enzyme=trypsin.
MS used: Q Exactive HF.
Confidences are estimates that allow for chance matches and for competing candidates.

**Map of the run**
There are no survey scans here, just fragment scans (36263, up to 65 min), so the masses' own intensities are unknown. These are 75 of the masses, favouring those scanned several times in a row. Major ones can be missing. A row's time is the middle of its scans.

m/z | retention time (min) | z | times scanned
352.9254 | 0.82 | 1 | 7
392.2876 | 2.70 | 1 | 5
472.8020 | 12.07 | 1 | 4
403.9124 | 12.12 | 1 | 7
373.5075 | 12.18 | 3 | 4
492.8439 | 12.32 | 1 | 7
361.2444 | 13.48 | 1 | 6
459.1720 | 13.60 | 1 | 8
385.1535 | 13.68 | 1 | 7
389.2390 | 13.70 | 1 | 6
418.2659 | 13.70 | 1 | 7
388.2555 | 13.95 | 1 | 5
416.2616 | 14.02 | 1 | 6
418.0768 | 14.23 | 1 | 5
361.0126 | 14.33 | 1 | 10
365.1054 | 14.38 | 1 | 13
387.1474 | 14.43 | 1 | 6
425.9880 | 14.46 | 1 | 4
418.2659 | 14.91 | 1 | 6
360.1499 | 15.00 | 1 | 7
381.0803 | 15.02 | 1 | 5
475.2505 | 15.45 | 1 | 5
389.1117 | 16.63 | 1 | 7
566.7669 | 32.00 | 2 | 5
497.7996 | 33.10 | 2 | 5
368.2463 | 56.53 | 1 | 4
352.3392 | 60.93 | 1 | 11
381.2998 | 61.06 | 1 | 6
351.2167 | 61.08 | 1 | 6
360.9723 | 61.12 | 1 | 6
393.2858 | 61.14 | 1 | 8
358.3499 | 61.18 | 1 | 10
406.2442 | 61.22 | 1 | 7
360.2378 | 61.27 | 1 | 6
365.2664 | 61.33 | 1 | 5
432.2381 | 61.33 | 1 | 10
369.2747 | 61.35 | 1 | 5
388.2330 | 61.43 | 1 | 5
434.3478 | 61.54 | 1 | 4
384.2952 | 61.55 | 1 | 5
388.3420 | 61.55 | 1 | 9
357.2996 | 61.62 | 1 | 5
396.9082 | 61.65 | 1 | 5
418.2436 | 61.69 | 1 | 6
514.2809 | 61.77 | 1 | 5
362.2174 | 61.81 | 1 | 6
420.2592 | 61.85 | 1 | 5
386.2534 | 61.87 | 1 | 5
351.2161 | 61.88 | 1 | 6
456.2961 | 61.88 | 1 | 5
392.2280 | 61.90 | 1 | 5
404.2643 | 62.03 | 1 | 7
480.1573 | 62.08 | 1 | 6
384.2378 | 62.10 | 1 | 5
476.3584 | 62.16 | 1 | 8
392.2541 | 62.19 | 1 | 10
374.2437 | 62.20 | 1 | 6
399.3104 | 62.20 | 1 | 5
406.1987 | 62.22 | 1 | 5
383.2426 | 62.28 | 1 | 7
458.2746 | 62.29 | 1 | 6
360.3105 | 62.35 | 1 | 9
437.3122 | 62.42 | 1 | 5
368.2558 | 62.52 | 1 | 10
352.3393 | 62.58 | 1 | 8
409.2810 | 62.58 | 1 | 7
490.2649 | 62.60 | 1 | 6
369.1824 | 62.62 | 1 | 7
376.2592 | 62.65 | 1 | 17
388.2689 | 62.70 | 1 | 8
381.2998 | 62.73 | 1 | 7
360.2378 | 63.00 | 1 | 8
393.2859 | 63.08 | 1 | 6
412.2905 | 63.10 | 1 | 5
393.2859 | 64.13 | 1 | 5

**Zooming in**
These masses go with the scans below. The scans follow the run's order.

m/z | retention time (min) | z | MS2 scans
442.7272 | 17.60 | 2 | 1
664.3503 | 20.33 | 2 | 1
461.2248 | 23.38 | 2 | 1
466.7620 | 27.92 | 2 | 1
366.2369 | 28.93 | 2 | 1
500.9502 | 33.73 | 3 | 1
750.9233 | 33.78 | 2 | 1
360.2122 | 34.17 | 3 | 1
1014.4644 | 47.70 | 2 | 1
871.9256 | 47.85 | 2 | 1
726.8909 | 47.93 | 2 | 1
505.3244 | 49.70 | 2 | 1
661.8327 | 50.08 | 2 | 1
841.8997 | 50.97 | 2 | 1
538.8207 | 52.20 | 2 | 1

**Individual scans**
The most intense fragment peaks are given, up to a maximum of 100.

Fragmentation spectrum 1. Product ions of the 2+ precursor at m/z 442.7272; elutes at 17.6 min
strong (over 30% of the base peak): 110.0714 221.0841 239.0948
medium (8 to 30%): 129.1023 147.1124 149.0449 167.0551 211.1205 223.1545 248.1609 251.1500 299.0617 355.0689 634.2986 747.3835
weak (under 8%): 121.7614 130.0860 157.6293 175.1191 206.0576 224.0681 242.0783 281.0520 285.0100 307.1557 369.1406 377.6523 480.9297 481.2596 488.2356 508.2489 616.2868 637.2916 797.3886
Interpretation: HIEQETK - confident, 99%
Peak annotations:
immonium H: 110.07
y1-H2O: 129.10
y1-NH3: 130.09
y1: 147.11
a2: 223.15
y2: 248.16
b2: 251.15
y4-NH3: 488.24
b4: 508.25
y5-H2O: 616.29
y5: 634.30
b5: 637.29
y6: 747.38

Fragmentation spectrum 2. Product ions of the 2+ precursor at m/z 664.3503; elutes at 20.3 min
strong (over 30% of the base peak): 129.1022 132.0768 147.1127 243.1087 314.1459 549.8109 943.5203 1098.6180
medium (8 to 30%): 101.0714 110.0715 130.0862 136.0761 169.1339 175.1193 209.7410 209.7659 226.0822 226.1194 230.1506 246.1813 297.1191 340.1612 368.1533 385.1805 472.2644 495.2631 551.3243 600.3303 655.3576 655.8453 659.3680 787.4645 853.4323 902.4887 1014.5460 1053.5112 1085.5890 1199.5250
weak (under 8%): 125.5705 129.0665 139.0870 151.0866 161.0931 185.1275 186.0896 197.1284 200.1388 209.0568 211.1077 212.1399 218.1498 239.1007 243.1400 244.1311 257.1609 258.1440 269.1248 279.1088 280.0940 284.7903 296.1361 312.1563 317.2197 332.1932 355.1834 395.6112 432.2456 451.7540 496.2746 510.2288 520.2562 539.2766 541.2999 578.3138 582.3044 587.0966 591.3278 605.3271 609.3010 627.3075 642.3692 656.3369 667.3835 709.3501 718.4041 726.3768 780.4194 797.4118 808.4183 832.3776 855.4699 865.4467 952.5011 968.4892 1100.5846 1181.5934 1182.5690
Interpretation: NQAAPQNSTVVAK - confident, 99%
Peak annotations:
immonium Q: 101.07
y1-H2O: 129.10
y1-NH3: 130.09
y1: 147.11
y2-H2O: 200.14
y2: 218.15
b2-NH3: 226.08
b2: 243.11
b3-H2O: 296.14
b3-NH3: 297.12
b3: 314.15
y3: 317.22
PQN internal: 340.16
b4-NH3: 368.15
b4: 385.18
y9 2+: 472.26
PQNSTV internal: 627.31
precursor-NH3 2+: 655.85
y7: 718.40
y9: 943.52
y10: 1014.55
y11: 1085.59
b12: 1181.59

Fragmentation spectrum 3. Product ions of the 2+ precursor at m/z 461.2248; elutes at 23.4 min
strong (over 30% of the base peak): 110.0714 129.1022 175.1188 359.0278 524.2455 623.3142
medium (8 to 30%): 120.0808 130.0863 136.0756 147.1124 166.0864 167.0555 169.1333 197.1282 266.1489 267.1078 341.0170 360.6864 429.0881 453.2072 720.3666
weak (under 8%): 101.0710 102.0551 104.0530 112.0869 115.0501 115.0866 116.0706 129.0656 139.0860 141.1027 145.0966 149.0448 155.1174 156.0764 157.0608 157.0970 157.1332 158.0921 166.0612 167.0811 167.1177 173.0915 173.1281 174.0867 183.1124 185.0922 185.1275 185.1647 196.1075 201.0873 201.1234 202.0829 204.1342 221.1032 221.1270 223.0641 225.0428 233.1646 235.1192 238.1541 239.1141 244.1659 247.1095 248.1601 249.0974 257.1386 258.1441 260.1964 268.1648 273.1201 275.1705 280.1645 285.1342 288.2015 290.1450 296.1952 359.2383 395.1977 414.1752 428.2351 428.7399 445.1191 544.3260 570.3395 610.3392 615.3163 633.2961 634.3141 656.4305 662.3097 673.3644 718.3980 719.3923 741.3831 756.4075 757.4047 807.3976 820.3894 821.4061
Interpretation: GGSPVAYDR - confident, 99%
Peak annotations:
immonium R-NH3: 112.09
b2: 115.05
immonium Y: 136.08
y1-NH3: 158.09
a3: 174.09
y1: 175.12
b3: 202.08
PVA internal: 268.16
y2-NH3: 273.12
y2: 290.15
y6 2+: 360.69
y7-H2O 2+: 395.20
y3: 453.21
y4: 524.25
y5: 623.31
y6: 720.37
y7: 807.40

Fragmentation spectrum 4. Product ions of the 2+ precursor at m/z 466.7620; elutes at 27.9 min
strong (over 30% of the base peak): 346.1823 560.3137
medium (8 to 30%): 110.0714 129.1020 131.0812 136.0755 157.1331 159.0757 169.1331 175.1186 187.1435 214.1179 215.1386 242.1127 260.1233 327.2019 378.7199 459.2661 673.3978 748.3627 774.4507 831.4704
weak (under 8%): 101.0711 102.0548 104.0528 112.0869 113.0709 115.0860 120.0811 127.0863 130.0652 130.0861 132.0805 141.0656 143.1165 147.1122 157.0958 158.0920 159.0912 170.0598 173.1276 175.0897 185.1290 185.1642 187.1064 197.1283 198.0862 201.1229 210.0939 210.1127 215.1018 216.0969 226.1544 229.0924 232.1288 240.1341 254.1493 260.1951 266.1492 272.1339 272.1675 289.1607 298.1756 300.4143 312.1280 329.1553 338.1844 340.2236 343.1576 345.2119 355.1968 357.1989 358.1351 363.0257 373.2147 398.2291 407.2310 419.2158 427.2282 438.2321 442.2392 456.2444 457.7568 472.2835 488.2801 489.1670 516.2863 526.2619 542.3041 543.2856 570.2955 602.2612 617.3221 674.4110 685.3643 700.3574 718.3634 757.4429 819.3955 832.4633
Interpretation: TGTITLGNR - confident, 99%
Peak annotations:
immonium R-NH3: 112.09
a2: 131.08
b2-H2O: 141.07
y1-NH3: 158.09
b2: 159.08
y1: 175.12
TI-CO internal: 187.14
TI-H2O internal: 197.13
TI internal: 215.14
a3: 232.13
b3-H2O: 242.11
b3: 260.12
y2-NH3: 272.13
y2: 289.16
y3-NH3: 329.16
y3: 346.18
b4-H2O: 355.20
y7-H2O 2+: 378.72
y8-H2O 2+: 407.23
y4-NH3: 442.24
b5-H2O: 456.24
precursor-H2O 2+: 457.76
y4: 459.27
y5-H2O: 542.30
y5-NH3: 543.29
y5: 560.31
y6: 673.40
y7: 774.45
y8: 831.47

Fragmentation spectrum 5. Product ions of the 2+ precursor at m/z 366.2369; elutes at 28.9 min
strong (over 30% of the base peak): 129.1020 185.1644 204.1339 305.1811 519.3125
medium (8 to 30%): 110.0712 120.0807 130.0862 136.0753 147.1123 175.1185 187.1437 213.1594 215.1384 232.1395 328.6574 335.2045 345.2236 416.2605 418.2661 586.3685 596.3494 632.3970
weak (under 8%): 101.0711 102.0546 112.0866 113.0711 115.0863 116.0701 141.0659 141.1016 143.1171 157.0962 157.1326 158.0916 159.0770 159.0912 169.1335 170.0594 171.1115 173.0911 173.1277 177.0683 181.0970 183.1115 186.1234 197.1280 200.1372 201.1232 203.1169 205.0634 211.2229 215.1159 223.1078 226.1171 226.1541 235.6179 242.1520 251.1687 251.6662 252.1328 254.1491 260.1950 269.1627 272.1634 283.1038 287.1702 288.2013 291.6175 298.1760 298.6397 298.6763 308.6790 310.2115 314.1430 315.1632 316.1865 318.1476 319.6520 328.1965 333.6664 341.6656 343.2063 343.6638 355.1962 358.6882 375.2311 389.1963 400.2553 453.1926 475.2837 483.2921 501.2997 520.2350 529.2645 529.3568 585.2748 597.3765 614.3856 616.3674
Interpretation: VITLTGK - confident, 98%
Peak annotations:
y1-H2O: 129.10
y1-NH3: 130.09
TG-H2O internal: 141.07
y1: 147.11
TG internal: 159.08
a2: 185.16
y2-H2O: 186.12
IT-CO internal: 187.14
IT-H2O internal: 197.13
y4-NH3 2+: 201.12
y2: 204.13
b2: 213.16
IT internal: 215.14
y3-H2O: 287.17
TLT-H2O internal: 298.18
y3: 305.18
TLT internal: 316.19
y4-H2O: 400.26
y4: 418.27
y5-H2O: 501.30
y5: 519.31
y6-H2O: 614.39
y6: 632.40

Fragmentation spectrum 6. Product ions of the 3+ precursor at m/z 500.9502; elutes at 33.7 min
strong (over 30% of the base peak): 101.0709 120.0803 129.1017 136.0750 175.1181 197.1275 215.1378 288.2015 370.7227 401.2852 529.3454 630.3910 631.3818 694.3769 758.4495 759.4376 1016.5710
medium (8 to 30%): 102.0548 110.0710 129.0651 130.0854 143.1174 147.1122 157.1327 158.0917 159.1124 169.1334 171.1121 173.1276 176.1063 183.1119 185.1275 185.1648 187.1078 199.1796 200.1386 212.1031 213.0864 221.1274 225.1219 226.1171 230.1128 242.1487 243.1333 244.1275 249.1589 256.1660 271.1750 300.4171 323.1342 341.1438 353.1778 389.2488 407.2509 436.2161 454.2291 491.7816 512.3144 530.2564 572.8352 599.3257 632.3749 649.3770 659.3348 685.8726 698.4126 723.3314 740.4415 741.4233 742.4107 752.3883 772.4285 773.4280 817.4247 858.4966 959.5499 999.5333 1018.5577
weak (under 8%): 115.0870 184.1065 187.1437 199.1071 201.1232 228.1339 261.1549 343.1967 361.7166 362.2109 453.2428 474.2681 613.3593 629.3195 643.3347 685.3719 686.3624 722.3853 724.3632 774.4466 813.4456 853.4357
Interpretation: IGADKGTVQEITLR - confident, 99%
Peak annotations:
immonium Q: 101.07
immonium E: 102.05
a2: 143.12
y1-NH3: 158.09
b2: 171.11
y1: 175.12
b3: 242.15
y2-NH3: 271.18
y2: 288.20
y3: 389.25
y10 2+: 572.84
y5-H2O: 613.36
b7: 643.33
y13-H2O 2+: 685.37
y13-H2O 2+ isotope: 685.87
y13 2+: 694.38
y6-H2O: 741.42
b8: 742.41
y6: 759.44
b9-NH3: 853.44
y7: 858.50
y8: 959.55
y9-NH3: 999.53
y9: 1016.57

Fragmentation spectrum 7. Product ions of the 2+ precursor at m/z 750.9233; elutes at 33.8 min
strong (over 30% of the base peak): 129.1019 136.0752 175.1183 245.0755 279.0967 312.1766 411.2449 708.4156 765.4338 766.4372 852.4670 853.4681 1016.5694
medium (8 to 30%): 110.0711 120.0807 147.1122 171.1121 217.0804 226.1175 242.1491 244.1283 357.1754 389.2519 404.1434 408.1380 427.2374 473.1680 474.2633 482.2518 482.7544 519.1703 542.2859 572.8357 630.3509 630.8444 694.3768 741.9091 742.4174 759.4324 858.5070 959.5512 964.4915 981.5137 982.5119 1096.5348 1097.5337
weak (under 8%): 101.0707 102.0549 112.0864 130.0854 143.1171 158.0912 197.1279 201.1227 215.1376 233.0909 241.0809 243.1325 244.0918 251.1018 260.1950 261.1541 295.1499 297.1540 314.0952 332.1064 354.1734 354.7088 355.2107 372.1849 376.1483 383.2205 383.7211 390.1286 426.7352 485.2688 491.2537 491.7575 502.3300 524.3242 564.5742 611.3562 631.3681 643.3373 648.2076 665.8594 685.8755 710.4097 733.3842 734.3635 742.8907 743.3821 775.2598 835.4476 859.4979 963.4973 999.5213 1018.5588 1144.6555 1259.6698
The same neutral mass as scan 6, at another charge and at about the same time. The peaks in common include scan 6's y1, y3, y6, y7, y8, y9, y10 2+ and y13 2+.
Interpretation: IGADKGTVQEITLR - confident, 99%
Peak annotations:
immonium Q: 101.07
immonium E: 102.05
immonium R-NH3: 112.09
a2: 143.12
y1-NH3: 158.09
b2: 171.11
y1: 175.12
b3: 242.15
GAD internal: 244.09
b4: 357.18
GADK internal: 372.18
y3: 389.25
b9-H2O 2+: 426.74
b5: 485.27
b10-H2O 2+: 491.25
b10-H2O 2+ isotope: 491.76
y4: 502.33
b6: 542.29
y10 2+: 572.84
y11 2+: 630.35
y5: 631.37
b7: 643.34
y12 2+: 665.86
y13-NH3 2+: 685.88
y13 2+: 694.38
precursor-H2O 2+: 741.91
b8: 742.42
y6: 759.43
b9-H2O: 852.47
y7: 858.51
y8: 959.55
b10-H2O: 981.51
b10: 999.52
y9: 1016.57
y10: 1144.66

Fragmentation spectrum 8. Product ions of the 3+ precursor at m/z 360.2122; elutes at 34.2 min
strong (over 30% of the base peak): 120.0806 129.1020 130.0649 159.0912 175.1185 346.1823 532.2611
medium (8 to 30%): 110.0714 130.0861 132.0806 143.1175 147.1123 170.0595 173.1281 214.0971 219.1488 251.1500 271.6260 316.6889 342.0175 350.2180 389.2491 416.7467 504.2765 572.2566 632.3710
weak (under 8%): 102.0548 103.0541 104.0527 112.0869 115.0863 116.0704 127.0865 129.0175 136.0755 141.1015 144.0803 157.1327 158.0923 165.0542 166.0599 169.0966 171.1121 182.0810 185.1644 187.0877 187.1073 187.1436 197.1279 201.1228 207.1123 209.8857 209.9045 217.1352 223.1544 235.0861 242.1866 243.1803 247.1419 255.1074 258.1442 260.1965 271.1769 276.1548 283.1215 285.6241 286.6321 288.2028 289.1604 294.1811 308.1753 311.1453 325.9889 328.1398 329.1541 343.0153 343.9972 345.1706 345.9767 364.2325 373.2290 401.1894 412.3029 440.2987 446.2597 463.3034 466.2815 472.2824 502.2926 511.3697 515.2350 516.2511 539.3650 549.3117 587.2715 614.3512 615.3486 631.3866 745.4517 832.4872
Interpretation: FVSLKDTIR - confident, 99%
Peak annotations:
immonium R-NH3: 112.09
immonium F: 120.08
y1-NH3: 158.09
y1: 175.12
a2: 219.15
b2: 247.14
y2-NH3: 271.18
y2: 288.20
y5-NH3 2+: 308.18
y5 2+: 316.69
y6 2+: 373.23
y3: 389.25
y7 2+: 416.75
y8 2+: 466.28
y4: 504.28
y5-NH3: 615.35
y5: 632.37
y6: 745.45
y7: 832.49

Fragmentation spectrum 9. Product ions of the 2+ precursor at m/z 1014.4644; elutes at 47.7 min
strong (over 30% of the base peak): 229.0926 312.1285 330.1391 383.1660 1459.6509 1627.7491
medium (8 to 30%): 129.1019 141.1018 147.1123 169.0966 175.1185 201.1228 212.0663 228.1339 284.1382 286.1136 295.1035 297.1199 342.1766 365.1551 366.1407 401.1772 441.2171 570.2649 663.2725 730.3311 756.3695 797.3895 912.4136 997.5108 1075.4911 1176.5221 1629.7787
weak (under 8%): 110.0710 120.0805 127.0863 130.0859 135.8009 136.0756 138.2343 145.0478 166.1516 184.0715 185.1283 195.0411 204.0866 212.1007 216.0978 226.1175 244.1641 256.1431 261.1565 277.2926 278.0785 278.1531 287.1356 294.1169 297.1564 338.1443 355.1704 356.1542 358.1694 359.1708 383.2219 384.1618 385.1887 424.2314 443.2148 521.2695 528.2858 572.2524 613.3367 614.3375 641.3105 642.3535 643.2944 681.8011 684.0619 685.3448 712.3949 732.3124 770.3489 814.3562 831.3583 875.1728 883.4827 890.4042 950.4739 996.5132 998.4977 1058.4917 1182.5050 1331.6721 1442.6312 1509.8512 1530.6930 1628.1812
Interpretation: NNTAPAPWTYDNIEYMK - confident, 99%
Peak annotations:
y1-H2O: 129.10
y1-NH3: 130.09
immonium Y: 136.08
AP-CO internal: 141.10
y1: 147.11
AP internal: 169.10
b2-NH3: 212.07
NT internal: 216.10
NI internal: 228.13
b2: 229.09
PW-CO internal: 256.14
y2: 278.15
PW internal: 284.14
NTA internal: 287.14
b3-H2O: 312.13
b3: 330.14
b4-H2O: 383.17
PWT internal: 385.19
b4: 401.18
y3: 441.22
y4: 570.26
PWTYD internal: 663.27
y10 2+: 681.80
y11 2+: 730.33
y6: 797.39
y7: 912.41
y8: 1075.49
y9: 1176.52
y11-NH3: 1442.63
y11: 1459.65
y12: 1530.69
y13: 1627.75

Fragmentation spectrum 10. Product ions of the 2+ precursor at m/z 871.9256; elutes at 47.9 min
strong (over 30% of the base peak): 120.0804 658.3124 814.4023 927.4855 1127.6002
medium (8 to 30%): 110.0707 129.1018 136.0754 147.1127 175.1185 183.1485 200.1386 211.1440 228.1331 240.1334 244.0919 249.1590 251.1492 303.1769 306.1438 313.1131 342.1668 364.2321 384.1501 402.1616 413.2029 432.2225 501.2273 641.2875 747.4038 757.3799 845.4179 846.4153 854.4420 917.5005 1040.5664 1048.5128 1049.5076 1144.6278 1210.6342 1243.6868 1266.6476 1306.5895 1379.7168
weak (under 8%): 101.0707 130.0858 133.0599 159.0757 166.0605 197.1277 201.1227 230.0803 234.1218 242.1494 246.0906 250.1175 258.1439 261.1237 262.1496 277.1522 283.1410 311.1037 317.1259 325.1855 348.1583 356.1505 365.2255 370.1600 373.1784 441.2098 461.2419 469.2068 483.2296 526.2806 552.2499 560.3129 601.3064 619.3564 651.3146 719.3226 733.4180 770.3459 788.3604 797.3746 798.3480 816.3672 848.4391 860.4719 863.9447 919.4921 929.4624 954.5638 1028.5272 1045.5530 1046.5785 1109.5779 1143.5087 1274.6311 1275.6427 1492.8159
Interpretation: TGFYM[+15.9949]SLIGVPEEQR - confident, 99%
Peak annotations:
immonium Q: 101.07
immonium F: 120.08
immonium Y: 136.08
b2: 159.08
y1: 175.12
VP internal: 197.13
SL internal: 201.12
y2: 303.18
b3: 306.14
YM[+15.9949] internal: 311.10
M[+15.9949]SL internal: 348.16
y3: 432.22
a4: 441.21
M[+15.9949]SLI internal: 461.24
b4: 469.21
y5-NH3: 641.29
y5: 658.31
y6: 757.38
y7-NH3: 797.37
b7-H2O: 798.35
y7: 814.40
y8: 927.49
y9: 1040.57
y10: 1127.60
y11-CH4SO: 1210.63
y11: 1274.63
y11 isotope: 1275.64

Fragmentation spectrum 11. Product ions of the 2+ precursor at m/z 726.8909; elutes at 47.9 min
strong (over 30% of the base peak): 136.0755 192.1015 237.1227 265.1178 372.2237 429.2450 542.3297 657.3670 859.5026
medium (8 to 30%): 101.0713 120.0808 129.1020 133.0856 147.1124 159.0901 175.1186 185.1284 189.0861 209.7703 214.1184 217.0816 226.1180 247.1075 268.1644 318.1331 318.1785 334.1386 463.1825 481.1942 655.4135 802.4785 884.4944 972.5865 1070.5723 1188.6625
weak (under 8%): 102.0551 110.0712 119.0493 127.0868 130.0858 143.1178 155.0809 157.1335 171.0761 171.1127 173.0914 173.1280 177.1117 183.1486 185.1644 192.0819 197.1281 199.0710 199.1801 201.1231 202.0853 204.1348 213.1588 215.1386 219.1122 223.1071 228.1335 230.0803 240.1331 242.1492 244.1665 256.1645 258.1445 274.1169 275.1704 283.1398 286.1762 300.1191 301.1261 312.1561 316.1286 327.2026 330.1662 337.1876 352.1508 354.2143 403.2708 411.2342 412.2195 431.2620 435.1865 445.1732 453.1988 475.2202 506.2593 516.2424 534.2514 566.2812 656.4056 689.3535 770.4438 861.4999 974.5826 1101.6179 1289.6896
Interpretation: YTSEIGFIIGPQK - confident, 99%
Peak annotations:
immonium Q: 101.07
immonium E: 102.06
immonium F: 120.08
GP-CO internal: 127.09
y1-H2O: 129.10
y1-NH3: 130.09
immonium Y: 136.08
IG-CO internal: 143.12
y1: 147.11
GP internal: 155.08
TS-H2O internal: 171.08
IG internal: 171.11
TS internal: 189.09
SE-H2O internal: 199.07
SE internal: 217.08
PQ internal: 226.12
a2: 237.12
b2-H2O: 247.11
y2-NH3: 258.14
b2: 265.12
IGP internal: 268.16
y2: 275.17
GPQ internal: 283.14
SEI-H2O internal: 312.16
IGF internal: 318.18
SEI internal: 330.17
b3-H2O: 334.14
b3: 352.15
y3-H2O: 354.21
y3: 372.22
y4-H2O: 411.23
y4-NH3: 412.22
y4: 429.25
IGFI internal: 431.26
a4: 453.20
b4-H2O: 463.18
b4: 481.19
y5: 542.33
y6: 655.41
y7: 802.48
y8: 859.50
y9: 972.59
y11: 1188.66

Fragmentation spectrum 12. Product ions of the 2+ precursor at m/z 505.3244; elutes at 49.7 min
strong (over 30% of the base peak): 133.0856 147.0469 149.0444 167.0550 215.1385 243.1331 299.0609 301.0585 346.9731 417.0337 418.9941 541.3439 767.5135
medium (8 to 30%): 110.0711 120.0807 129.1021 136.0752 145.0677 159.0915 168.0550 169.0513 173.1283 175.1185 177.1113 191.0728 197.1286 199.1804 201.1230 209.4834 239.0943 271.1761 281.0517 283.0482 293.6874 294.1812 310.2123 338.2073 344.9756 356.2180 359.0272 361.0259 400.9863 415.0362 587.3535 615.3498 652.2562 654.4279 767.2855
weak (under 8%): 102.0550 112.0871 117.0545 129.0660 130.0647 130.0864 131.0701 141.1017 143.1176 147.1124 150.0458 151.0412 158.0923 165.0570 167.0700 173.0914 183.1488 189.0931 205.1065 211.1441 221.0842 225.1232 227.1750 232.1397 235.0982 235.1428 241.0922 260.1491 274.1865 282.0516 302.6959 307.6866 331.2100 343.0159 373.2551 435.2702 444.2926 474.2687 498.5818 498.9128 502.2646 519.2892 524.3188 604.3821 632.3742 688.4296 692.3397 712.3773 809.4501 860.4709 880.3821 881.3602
Interpretation: EILLPLVGR - confident, 99%
Peak annotations:
a1: 102.06
immonium R-NH3: 112.09
y1-NH3: 158.09
y1: 175.12
a2: 215.14
b2-H2O: 225.12
y2: 232.14
b2: 243.13
y5 2+: 271.18
PLV internal: 310.21
y3: 331.21
b3-H2O: 338.21
b3: 356.22
y4: 444.29
y5-NH3: 524.32
y5: 541.34
y6: 654.43
y7: 767.51

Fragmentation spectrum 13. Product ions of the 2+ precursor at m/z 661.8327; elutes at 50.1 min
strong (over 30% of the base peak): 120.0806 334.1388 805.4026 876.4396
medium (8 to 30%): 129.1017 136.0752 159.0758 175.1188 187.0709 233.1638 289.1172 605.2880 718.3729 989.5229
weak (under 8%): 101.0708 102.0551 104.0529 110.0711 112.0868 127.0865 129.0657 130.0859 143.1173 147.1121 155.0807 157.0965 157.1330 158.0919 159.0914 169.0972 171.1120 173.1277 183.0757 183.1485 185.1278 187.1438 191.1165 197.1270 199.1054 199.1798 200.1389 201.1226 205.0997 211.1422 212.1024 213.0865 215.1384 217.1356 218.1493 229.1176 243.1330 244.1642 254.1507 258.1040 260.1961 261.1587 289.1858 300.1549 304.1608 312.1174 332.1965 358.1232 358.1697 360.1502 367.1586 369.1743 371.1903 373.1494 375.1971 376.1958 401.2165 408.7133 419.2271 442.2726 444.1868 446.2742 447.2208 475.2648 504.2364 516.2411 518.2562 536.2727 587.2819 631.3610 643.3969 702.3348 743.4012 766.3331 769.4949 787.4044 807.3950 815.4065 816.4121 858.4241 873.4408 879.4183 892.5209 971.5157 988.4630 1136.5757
Interpretation: DAFLASLTEAER - confident, 99%
Peak annotations:
immonium E: 102.06
immonium R-NH3: 112.09
immonium F: 120.08
LA-CO internal: 157.13
y1-NH3: 158.09
a2: 159.08
SL-CO internal: 173.13
y1: 175.12
LA internal: 185.13
b2: 187.07
LT-CO internal: 187.14
LT-H2O internal: 197.13
SL internal: 201.12
LT internal: 215.14
FL-CO internal: 233.16
FL internal: 261.16
y2: 304.16
AFL internal: 332.20
b3: 334.14
y3-NH3: 358.17
y3: 375.20
a4: 419.23
b4: 447.22
y4: 504.24
b5: 518.26
b6-H2O: 587.28
b6: 605.29
b7: 718.37
y7: 805.40
y8-H2O: 858.42
y8: 876.44
y9-H2O: 971.52
y9: 989.52

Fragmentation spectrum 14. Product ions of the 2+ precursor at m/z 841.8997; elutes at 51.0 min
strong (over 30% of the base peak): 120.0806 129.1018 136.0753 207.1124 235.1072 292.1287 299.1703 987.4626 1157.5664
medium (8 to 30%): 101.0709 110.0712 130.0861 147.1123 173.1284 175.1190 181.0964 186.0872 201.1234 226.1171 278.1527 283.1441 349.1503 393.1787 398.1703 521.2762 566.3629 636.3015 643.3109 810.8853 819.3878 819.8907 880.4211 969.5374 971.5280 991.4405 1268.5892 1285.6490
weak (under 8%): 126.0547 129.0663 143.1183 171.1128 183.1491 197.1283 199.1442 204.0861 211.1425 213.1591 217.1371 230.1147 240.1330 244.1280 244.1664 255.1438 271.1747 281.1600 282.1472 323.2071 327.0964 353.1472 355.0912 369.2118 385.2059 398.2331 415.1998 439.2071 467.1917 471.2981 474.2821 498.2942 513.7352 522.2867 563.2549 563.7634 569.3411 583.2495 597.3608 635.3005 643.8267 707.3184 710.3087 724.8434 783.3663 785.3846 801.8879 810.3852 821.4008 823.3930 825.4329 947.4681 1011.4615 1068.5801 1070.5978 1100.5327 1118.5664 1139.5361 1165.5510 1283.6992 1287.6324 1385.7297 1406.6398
Interpretation: SFYQGLFGFDKDMK - confident, 99%
Peak annotations:
immonium Q: 101.07
immonium F: 120.08
y1-H2O: 129.10
y1-NH3: 130.09
immonium Y: 136.08
GL-CO internal: 143.12
y1: 147.11
GL internal: 171.11
QG internal: 186.09
a2: 207.11
b2: 235.11
DK internal: 244.13
y2: 278.15
YQ internal: 292.13
QGL internal: 299.17
YQG internal: 349.15
y3: 393.18
b3: 398.17
FGFD internal: 467.19
y4: 521.28
b5: 583.25
y5: 636.30
y11 2+: 643.31
y12 2+: 724.84
y6: 783.37
y8: 987.46
y9: 1100.53
y10-H2O: 1139.54
y10: 1157.57
y11-NH3: 1268.59

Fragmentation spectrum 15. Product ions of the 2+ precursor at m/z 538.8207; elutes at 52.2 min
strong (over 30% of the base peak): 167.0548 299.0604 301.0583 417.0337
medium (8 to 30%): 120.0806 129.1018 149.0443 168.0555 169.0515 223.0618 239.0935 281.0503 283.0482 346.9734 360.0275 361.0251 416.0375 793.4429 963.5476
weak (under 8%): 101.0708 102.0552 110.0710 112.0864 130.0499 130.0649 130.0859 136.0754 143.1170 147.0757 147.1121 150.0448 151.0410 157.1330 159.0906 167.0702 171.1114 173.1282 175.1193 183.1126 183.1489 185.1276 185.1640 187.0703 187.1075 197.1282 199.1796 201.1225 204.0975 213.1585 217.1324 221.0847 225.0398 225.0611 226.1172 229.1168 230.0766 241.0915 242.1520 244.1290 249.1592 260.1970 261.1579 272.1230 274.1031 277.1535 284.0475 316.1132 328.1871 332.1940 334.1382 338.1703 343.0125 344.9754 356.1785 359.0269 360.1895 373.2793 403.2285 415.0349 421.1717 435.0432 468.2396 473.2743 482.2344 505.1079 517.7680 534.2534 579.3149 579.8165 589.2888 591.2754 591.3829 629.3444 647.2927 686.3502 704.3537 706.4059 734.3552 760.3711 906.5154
Interpretation: LGLSDAFLIK - fairly confident, 90%
Peak annotations:
immonium F: 120.08
y1-H2O: 129.10
y1-NH3: 130.09
a2: 143.12
y1: 147.11
b2: 171.11
y2: 260.20
y3: 373.28
b5-H2O: 468.24
y9-H2O 2+: 473.27
y5: 591.38
b7-H2O: 686.35
b7: 704.35
y6: 706.41
y7: 793.44
y8: 906.52
y9: 963.55

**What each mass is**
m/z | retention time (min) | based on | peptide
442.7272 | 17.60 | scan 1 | HIEQETK
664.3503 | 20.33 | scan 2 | NQAAPQNSTVVAK
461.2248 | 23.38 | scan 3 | GGSPVAYDR
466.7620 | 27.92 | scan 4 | TGTITLGNR
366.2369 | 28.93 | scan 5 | VITLTGK
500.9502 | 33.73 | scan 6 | IGADKGTVQEITLR
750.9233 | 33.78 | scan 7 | IGADKGTVQEITLR
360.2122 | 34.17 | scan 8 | FVSLKDTIR
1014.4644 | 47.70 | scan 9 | NNTAPAPWTYDNIEYMK
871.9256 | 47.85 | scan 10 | TGFYM[+15.9949]SLIGVPEEQR
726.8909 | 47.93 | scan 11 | YTSEIGFIIGPQK
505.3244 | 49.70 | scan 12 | EILLPLVGR
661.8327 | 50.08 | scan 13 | DAFLASLTEAER
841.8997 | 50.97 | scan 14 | SFYQGLFGFDKDMK
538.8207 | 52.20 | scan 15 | LGLSDAFLIK